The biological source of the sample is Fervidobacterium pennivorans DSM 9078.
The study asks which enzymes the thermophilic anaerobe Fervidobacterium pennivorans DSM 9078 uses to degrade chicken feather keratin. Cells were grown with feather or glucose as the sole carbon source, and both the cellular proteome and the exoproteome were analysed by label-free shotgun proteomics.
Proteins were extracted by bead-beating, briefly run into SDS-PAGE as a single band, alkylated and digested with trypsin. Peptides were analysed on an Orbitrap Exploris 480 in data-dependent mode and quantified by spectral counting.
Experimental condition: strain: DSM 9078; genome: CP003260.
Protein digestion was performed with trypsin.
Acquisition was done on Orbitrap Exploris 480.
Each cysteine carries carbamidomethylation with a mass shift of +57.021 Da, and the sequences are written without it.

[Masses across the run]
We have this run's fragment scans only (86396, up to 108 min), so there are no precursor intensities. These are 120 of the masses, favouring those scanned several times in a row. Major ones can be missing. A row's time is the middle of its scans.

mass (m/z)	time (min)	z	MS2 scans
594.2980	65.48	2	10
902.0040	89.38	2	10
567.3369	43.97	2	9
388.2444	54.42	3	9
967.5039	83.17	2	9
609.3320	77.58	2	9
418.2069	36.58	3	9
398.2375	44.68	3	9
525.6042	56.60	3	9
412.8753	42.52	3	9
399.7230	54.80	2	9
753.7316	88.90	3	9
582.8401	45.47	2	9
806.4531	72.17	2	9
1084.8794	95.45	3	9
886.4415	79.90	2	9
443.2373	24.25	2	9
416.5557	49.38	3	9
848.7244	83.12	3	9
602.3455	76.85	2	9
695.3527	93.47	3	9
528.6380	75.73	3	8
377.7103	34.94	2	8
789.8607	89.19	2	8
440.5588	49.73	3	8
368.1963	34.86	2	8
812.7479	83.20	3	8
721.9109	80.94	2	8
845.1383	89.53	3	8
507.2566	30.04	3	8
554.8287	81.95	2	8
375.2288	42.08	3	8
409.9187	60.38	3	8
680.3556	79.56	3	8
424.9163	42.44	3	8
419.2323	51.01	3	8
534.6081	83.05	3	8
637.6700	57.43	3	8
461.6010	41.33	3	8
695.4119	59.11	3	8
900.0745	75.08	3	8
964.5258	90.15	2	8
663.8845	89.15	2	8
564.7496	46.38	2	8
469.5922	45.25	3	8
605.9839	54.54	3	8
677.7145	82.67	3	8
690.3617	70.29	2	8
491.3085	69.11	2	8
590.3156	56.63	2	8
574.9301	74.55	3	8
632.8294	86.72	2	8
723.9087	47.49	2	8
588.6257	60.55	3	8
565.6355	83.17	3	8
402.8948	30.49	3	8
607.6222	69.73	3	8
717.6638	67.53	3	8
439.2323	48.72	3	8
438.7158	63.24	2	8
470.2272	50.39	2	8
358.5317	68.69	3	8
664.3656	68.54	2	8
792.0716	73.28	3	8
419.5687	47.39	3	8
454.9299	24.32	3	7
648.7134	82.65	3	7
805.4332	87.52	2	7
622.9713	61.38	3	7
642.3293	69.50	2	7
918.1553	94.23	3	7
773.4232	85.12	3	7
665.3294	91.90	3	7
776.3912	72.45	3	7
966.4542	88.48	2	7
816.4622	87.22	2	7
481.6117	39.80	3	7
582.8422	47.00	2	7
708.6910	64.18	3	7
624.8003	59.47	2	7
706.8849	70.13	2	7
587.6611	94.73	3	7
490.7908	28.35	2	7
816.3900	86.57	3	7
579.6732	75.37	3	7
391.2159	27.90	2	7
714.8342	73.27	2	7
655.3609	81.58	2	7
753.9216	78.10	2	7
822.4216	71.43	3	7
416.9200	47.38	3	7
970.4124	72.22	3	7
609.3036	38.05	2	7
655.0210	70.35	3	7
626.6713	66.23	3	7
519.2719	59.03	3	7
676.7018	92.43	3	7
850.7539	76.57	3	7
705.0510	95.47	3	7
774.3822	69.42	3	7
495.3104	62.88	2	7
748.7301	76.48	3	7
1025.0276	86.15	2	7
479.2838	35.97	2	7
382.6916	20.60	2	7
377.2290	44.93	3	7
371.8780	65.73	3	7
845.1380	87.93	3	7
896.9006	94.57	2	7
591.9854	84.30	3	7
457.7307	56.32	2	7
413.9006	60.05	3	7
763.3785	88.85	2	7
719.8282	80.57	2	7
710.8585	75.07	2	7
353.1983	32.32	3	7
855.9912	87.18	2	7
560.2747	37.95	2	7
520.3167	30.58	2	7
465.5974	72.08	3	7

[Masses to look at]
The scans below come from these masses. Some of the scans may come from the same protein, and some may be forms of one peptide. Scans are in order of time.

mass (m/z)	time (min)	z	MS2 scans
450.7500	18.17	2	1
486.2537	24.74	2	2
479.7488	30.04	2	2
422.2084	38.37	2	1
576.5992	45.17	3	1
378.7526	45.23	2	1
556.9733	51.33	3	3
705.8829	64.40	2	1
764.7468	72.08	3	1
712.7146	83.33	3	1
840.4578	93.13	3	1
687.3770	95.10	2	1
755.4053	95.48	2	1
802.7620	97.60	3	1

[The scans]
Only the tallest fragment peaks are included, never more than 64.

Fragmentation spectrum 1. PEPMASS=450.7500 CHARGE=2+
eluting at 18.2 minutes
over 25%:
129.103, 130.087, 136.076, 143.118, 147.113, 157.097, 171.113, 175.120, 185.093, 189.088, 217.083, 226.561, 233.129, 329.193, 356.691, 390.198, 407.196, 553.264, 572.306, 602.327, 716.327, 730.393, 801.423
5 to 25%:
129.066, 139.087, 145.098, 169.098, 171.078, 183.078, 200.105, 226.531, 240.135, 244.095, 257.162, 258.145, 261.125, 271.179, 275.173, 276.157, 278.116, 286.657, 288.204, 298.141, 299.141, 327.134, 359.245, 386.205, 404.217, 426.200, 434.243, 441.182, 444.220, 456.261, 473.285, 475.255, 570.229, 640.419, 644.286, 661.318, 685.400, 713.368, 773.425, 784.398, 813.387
Leading candidate: VAQENALR
Reliability: 99%
Other contenders: -
Source protein: Ribosomal protein L11 methyltransferase (prmA, H9UET4)
Assignments: 143.12 a2, 171.11 b2, 175.12 y1, 271.18 a3, 288.20 y2, 356.69 y6-H2O^2+, 359.25 y3, 456.26 y4-NH3, 473.29 y4, 602.33 y5, 713.37 y6-NH3, 730.39 y6, 784.40 y7-NH3, 801.42 y7

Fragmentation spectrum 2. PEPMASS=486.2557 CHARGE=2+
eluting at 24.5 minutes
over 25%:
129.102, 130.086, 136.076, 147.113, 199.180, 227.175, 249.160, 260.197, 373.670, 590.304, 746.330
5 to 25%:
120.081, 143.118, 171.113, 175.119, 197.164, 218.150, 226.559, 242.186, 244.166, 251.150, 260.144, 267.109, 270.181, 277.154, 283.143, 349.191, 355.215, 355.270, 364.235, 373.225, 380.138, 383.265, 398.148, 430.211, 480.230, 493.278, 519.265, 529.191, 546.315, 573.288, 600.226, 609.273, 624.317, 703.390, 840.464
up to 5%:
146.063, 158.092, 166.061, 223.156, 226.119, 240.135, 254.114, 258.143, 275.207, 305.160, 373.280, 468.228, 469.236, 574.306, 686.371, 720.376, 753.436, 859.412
Leading candidate: MSAMYLKK
Reliability: 98%
Other contenders: -
Source protein: Ribosomal protein L11 methyltransferase (prmA, H9UET4)
Assignments: 129.10 y1-H2O, 130.09 y1-NH3, 136.08 imm(Y), 147.11 y1, 275.21 y2, 753.44 y6, 840.46 y7

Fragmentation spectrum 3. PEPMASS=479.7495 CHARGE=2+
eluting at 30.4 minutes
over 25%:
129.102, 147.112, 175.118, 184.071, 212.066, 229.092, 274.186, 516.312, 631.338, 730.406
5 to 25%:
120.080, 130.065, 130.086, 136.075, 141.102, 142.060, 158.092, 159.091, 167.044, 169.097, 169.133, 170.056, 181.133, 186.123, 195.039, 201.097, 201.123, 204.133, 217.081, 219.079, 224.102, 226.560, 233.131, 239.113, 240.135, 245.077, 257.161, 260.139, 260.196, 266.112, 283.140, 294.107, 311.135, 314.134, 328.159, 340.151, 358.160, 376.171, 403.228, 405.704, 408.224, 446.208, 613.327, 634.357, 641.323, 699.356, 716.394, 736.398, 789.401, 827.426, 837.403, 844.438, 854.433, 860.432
Leading candidate: NNVDIEVR
Reliability: 99%
Other contenders: -
Source protein: Ribosomal protein L11 methyltransferase (prmA, H9UET4)
Assignments: 158.09 y1-NH3, 175.12 y1, 201.10 a2, 212.07 b2-NH3, 229.09 b2, 257.16 y2-NH3, 274.19 y2, 311.14 b3-NH3, 328.16 b3, 340.15 internal DIE-H2O, 358.16 internal DIE, 403.23 y3, 516.31 y4, 613.33 y5-H2O, 631.34 y5, 730.41 y6, 827.43 y7-NH3

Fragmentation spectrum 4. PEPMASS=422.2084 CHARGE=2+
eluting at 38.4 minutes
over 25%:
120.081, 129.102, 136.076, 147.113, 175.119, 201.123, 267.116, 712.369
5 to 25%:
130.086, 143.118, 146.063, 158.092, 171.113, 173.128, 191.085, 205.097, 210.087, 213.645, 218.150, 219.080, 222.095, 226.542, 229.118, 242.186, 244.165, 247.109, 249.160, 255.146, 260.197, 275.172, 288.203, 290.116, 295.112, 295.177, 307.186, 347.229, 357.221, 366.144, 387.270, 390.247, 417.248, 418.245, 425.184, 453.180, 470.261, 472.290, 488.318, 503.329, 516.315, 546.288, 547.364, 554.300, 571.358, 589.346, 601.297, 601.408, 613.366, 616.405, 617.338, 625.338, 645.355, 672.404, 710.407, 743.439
Against scan 2, the neutral mass is about 128.09 Da lighter. The peaks in common include that scan's y1. Moved by the same mass: that scan's y6 to 625.34 (y5 here), y7 to 712.37 (y6 here).
Leading candidate: MSAMYLK
Reliability: 95%
Other contenders: -
Source protein: Ribosomal protein L11 methyltransferase (prmA, H9UET4)
Assignments: 129.10 y1-H2O, 130.09 y1-NH3, 136.08 imm(Y), 147.11 y1, 191.09 a2, 219.08 b2, 242.19 y2-H2O, 260.20 y2, 290.12 b3, 453.18 internal SAMY, 554.30 y4, 625.34 y5, 712.37 y6
Probably co-isolated: LRSPYVEELR, charge 3, m/z 421.23; its peaks: 175.12 y1, 288.20 y2, 357.22 b3, 417.25 y3, 546.29 y4, 617.34 b5, 645.36 y5

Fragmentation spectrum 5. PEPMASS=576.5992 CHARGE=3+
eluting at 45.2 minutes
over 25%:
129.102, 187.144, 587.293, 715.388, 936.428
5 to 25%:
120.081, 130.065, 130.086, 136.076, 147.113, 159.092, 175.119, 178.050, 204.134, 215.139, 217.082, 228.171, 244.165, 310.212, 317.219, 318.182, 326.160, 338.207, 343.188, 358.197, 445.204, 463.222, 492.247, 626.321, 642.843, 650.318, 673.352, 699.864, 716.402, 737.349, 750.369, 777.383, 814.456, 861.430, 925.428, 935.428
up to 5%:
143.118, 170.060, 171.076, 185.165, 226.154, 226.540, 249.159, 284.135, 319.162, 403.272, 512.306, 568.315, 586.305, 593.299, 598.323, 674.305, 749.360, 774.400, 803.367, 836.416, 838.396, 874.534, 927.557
Leading candidate: unassigned

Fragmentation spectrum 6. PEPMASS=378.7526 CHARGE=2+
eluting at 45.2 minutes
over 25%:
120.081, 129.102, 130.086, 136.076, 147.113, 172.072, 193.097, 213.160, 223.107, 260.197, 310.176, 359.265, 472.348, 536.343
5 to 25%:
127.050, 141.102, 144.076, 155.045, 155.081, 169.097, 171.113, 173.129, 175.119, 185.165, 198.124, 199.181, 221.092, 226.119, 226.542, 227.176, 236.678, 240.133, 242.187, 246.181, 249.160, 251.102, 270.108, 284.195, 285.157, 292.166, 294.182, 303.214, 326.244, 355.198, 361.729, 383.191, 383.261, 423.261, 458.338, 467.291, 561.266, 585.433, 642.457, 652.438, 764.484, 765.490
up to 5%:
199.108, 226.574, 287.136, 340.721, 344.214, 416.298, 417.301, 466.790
Leading candidate: NGIIVLK
Reliability: 99%
Other contenders: -
Source protein: Ribosomal protein L11 methyltransferase (prmA, H9UET4)
Assignments: 129.10 y1-H2O, 130.09 y1-NH3, 144.08 a2, 147.11 y1, 155.05 b2-NH3, 172.07 b2, 236.68 y4^2+, 242.19 y2-H2O, 260.20 y2, 284.20 internal GII, 285.16 b3, 326.24 internal IIV, 359.27 y3, 472.35 y4, 585.43 y5, 642.46 y6

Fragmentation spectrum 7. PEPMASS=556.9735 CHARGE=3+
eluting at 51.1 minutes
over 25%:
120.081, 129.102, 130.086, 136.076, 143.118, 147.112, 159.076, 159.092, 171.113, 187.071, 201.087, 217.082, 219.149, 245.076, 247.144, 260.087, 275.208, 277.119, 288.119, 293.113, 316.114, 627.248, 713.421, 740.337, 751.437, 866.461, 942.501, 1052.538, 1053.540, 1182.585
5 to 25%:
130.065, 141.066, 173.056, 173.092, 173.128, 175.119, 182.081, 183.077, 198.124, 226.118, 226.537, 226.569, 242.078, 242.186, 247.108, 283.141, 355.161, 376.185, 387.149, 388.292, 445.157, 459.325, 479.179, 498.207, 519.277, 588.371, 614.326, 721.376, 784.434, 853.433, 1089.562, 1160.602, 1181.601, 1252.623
Leading candidate: IPQGLAFGTGLHQTTK
Reliability: 90%
Other contenders: -
Source protein: Ribosomal protein L11 methyltransferase (prmA, H9UET4)
Assignments: 120.08 imm(F), 129.10 y1-H2O, 130.09 y1-NH3, 147.11 y1, 519.28 y15^3+, 614.33 y5, 721.38 y14-NH3^2+, 784.43 b8, 942.50 b10, 1089.56 y10, 1160.60 y11
Probably co-isolated: VADEAEWDYEALKK, charge 3, m/z 556.27; its peaks: 171.11 b2, 275.21 y2, 388.29 y3, 459.33 y4, 588.37 y5, 751.44 y6, 866.46 y7, 1052.54 y8, 1252.62 y10

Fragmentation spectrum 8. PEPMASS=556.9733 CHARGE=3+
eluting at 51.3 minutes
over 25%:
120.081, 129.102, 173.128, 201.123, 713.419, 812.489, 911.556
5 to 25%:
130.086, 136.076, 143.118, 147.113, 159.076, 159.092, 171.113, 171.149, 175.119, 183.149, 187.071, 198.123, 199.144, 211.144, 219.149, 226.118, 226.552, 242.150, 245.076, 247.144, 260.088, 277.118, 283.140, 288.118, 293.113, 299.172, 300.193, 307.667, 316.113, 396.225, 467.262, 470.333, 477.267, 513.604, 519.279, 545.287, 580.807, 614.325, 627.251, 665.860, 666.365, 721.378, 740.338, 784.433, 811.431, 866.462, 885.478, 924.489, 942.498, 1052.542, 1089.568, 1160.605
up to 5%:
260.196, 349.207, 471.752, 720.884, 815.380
Same precursor as scan 7 and at about the same time. Recurring here: that scan's b8, b10, y1, y5, y10, y11 and y15^3+.
Leading candidate: IPQGLAFGTGLHQTTK
Reliability: 99%
Other contenders: -
Source protein: Ribosomal protein L11 methyltransferase (prmA, H9UET4)
Assignments: 120.08 imm(F), 129.10 y1-H2O, 130.09 y1-NH3, 147.11 y1, 183.15 a2, 211.14 b2, 242.15 internal GLA, 283.14 internal PQG, 299.17 internal QGL, 307.67 y5^2+, 349.21 y3, 396.23 b4, 467.26 internal PQGLA, 471.75 y9^2+, 477.27 y4, 519.28 y15^3+, 545.29 y10^2+, 580.81 y11^2+, 614.33 y5, 665.86 y13^2+, 666.37 y13^2+ iso1, 720.88 y14-H2O^2+, 721.38 y14-NH3^2+, 784.43 b8, 885.48 b9, 924.49 b10-H2O, 942.50 b10, 1089.57 y10, 1160.61 y11

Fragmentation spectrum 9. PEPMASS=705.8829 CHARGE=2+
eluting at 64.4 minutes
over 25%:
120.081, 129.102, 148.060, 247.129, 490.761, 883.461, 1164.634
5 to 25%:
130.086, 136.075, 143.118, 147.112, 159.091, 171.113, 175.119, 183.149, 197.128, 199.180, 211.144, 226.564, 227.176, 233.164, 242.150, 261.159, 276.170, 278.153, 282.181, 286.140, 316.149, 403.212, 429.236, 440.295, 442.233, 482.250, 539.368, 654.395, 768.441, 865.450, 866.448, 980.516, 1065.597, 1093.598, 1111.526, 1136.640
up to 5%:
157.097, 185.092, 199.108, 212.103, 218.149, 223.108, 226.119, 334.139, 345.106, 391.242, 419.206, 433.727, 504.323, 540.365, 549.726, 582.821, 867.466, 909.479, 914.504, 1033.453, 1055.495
Leading candidate: RVLAVDNDPLAVE
Reliability: 99%
Other contenders: -
Source protein: Ribosomal protein L11 methyltransferase (prmA, H9UET4)
Assignments: 143.12 internal AV-CO, 148.06 y1, 171.11 internal AV, 183.15 internal PL-CO, 211.14 internal PL, 247.13 y2, 282.18 internal PLA, 286.14 internal AVD, 345.11 internal DND, 440.30 b4, 442.23 b8^2+, 482.25 b9-NH3^2+, 490.76 b9^2+, 539.37 b5, 582.82 b11^2+, 654.40 b6, 768.44 b7, 865.45 b8-H2O, 883.46 b8, 980.52 b9, 1065.60 a10, 1093.60 b10, 1136.64 a11, 1164.63 b11

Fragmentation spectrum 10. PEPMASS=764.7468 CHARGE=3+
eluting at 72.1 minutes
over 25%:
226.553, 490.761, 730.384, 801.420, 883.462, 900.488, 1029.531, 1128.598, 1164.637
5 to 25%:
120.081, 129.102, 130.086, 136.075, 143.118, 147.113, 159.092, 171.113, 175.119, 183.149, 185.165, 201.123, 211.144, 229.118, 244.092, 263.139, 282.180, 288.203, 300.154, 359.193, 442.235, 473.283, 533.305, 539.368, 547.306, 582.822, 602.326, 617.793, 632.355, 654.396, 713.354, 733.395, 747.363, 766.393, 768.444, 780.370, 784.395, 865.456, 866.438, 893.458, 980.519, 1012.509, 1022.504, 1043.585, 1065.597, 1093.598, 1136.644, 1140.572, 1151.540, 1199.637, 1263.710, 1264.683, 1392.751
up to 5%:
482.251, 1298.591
Against scan 9, this peptide measures about 881.47 Da heavier. Shared peaks include scan 9's b6, b8, b8^2+, b9, b9^2+, b10, b11 and b11^2+. Shifted by that mass: that scan's y1 to 1029.53 (y9 here), y2 to 1128.60 (y10 here).
Leading candidate: RVLAVDNDPLAVEVAQENALR
Reliability: 99%
Other contenders: -
Source protein: Ribosomal protein L11 methyltransferase (prmA, H9UET4)
Assignments: 120.08 b2-NH3^2+, 143.12 internal AV-CO, 171.11 internal AV, 175.12 y1, 183.15 internal PL-CO, 201.12 internal VE-CO, 211.14 internal PL, 229.12 internal VE, 244.09 internal EN, 282.18 internal PLA, 288.20 y2, 300.15 internal AVE, 442.24 b8^2+, 473.28 y4, 482.25 b9-NH3^2+, 490.76 b9^2+, 539.37 b5, 547.31 b10^2+, 582.82 b11^2+, 602.33 y5, 632.36 b12^2+, 654.40 b6, 713.35 y6-NH3, 730.38 y6, 784.40 y7-NH3, 801.42 y7, 865.46 b8-H2O, 866.44 b8-NH3, 883.46 b8, 900.49 y8, 980.52 b9, 1012.51 y9-NH3, 1029.53 y9, 1065.60 a10, 1093.60 b10, 1128.60 y10, 1136.64 a11, 1164.64 b11, 1199.64 y11, 1263.71 b12, 1392.75 b13

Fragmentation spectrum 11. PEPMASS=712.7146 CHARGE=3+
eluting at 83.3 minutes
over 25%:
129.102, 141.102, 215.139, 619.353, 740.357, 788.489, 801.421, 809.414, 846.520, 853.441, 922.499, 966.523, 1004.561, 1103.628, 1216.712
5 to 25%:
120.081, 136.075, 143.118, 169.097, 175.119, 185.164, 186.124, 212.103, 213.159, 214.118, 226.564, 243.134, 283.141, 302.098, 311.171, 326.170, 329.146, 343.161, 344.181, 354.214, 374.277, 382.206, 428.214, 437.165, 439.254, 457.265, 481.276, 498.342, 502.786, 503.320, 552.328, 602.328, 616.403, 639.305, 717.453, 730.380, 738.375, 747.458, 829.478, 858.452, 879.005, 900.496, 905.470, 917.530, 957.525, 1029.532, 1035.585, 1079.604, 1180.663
Compared with scan 10, the neutral mass is about 156.10 Da lighter. Shared peaks include scan 10's y1, y5, y6, y7, y8 and y9.
Leading candidate: VLAVDNDPLAVEVAQENALR
Reliability: 90%
Other contenders: -
Source protein: Ribosomal protein L11 methyltransferase (prmA, H9UET4)
Assignments: 175.12 y1, 185.16 a2, 213.16 b2, 602.33 y5, 730.38 y6, 801.42 y7, 900.50 y8, 1029.53 y9
Probably co-isolated: APNVVVNDIIVSEATIEKVK, charge 3, m/z 713.41; its peaks: 169.10 b2, 283.14 b3, 374.28 y3, 382.21 b4, 481.28 b5, 503.32 y4, 616.40 y5, 717.45 y6, 788.49 y7, 809.41 b8, 917.53 y8, 922.50 b9, 1004.56 y9, 1035.59 b10, 1103.63 y10, 1216.71 y11

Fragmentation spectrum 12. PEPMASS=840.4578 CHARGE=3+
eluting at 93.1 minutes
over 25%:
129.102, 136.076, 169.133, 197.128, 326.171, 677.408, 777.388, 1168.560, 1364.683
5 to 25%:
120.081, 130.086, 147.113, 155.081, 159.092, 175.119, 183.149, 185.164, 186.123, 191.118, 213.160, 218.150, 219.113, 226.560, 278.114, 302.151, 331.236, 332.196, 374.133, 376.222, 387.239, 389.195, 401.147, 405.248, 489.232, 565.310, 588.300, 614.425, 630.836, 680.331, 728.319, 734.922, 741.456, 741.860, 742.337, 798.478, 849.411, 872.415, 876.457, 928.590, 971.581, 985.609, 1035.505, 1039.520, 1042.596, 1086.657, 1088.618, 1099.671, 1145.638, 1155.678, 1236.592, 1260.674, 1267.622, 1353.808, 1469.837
Leading candidate: KYLKPGMDVLDLGCGSGILGILAK selected as M+1
Reliability: 90%
Other contenders: -
Source protein: Ribosomal protein L11 methyltransferase (prmA, H9UET4)
Assignments: 129.10 y1-H2O, 130.09 y1-NH3, 136.08 imm(Y), 147.11 y1, 218.15 y2, 331.24 y3, 387.24 b3-H2O, 405.25 b3, 614.43 y6, 630.84 b11^2+, 734.92 y15-H2O^2+, 928.59 y10, 1088.62 y11, 1145.64 b10, 1260.67 b11

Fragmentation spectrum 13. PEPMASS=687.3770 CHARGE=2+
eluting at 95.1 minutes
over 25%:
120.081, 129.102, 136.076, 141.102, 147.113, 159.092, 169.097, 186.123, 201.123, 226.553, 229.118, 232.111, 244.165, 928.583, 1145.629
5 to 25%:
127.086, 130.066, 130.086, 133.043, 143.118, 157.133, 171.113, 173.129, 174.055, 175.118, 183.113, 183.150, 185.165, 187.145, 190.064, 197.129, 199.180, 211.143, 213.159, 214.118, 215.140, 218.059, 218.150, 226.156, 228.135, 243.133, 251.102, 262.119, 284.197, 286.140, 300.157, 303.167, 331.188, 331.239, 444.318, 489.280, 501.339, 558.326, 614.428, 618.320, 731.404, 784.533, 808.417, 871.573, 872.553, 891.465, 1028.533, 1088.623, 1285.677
Leading candidate: DLGCGSGILGILAK
Reliability: 99%
Other contenders: -
Source protein: Ribosomal protein L11 methyltransferase (prmA, H9UET4)
Assignments: 129.10 y1-H2O, 130.09 y1-NH3, 133.04 imm(C(cam)), 147.11 y1, 201.12 a2, 218.15 y2, 229.12 b2, 284.20 internal GIL, 286.14 b3, 331.24 y3, 444.32 y4, 501.34 y5, 614.43 y6, 784.53 y8, 871.57 y9, 928.58 y10, 1088.62 y11, 1145.63 y12

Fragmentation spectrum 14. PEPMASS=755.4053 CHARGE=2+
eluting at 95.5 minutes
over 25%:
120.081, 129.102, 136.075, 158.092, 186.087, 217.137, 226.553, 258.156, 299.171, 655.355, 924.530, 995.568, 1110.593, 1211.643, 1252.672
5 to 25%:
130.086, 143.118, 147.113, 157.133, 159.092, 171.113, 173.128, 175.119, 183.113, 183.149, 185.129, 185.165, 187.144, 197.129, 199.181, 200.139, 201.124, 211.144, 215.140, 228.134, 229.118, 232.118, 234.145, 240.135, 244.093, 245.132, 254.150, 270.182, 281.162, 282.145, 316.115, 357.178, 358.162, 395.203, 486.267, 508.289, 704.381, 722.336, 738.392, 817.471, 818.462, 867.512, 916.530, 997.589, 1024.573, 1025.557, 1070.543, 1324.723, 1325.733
Leading candidate: NALTDAGLVFIGYR
Reliability: 99%
Other contenders: -
Source protein: Ribosomal protein L11 methyltransferase (prmA, H9UET4)
Assignments: 120.08 imm(F), 136.08 imm(Y), 143.12 internal GL-CO, 157.13 internal AL-CO, 158.09 a2, 171.11 internal GL, 175.12 y1, 185.13 internal AL, 186.09 b2, 187.14 internal LT-CO, 197.13 internal LT-H2O, 215.14 internal LT, 244.09 internal DAG, 270.18 internal GLV, 281.16 b3-H2O, 282.15 b3-NH3, 299.17 b3, 357.18 internal DAGL, 395.20 y3, 508.29 y4, 655.36 y5, 867.51 y7, 924.53 y8, 995.57 y9, 1110.59 y10, 1211.64 y11, 1324.72 y12, 1325.73 y12 iso1

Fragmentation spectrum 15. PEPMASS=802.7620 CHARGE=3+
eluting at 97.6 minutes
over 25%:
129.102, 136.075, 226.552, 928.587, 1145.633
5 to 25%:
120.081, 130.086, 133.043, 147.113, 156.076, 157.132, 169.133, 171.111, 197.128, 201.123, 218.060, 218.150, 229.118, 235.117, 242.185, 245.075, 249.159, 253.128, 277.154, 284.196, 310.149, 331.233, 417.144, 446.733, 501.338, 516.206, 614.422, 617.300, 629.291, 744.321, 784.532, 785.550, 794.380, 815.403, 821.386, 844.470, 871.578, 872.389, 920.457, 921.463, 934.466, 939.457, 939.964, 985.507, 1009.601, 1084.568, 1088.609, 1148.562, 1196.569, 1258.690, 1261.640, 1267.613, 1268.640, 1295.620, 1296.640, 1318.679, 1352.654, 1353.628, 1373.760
Against scan 13, the neutral mass is about 1032.52 Da heavier. The peaks in common include that scan's y2, y3, y5, y6, y8, y10, y11 and y12. Moved by the same mass: that scan's b2 to 1261.64 (b11 here), b3 to 1318.68 (b12 here).
Leading candidate: YLKPGM(ox)DVLDLGCGSGILGILAK
Reliability: 99%
Other contenders: -
Source protein: Ribosomal protein L11 methyltransferase (prmA, H9UET4)
Assignments: 129.10 y1-H2O, 130.09 y1-NH3, 133.04 imm(C(cam)), 136.08 imm(Y), 147.11 y1, 171.11 internal LG, 201.12 y2-NH3, 218.06 internal GC, 218.15 y2, 229.12 internal LD, 242.19 internal LK, 249.16 a2, 277.15 b2, 284.20 internal GIL, 331.23 y3, 417.14 internal PGM(ox)D, 501.34 y5, 614.42 y6, 629.29 internal PGM(ox)DVL, 784.53 y8, 821.39 b7, 920.46 b8, 921.46 b8 iso1, 928.59 y10, 1084.57 b10-CH4SO, 1088.61 y11, 1145.63 y12, 1148.56 b10, 1261.64 b11, 1318.68 b12

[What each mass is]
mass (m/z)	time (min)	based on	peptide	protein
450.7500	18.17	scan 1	VAQENALR	prmA
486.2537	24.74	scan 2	MSAMYLKK	prmA
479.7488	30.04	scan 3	NNVDIEVR	prmA
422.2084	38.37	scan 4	MSAMYLK	prmA
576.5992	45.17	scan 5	unknown	-
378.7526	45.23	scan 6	NGIIVLK	prmA
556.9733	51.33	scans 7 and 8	IPQGLAFGTGLHQTTK	prmA
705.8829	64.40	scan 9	RVLAVDNDPLAVE	prmA
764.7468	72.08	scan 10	RVLAVDNDPLAVEVAQENALR	prmA
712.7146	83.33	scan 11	VLAVDNDPLAVEVAQENALR	prmA
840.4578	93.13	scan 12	KYLKPGMDVLDLGCGSGILGILAK selected as M+1	prmA
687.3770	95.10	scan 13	DLGCGSGILGILAK	prmA
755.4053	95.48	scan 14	NALTDAGLVFIGYR	prmA
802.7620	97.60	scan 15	YLKPGM(ox)DVLDLGCGSGILGILAK	prmA

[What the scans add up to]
- Scans 1, 2, 3, 4, 6, 7, 8, 9, 10, 11, 12, 13, 14 and 15: 13 peptides of Ribosomal protein L11 methyltransferase (prmA, H9UET4). These scans cover residues 58-71, 106-159 and 165-193 of its 268 residues.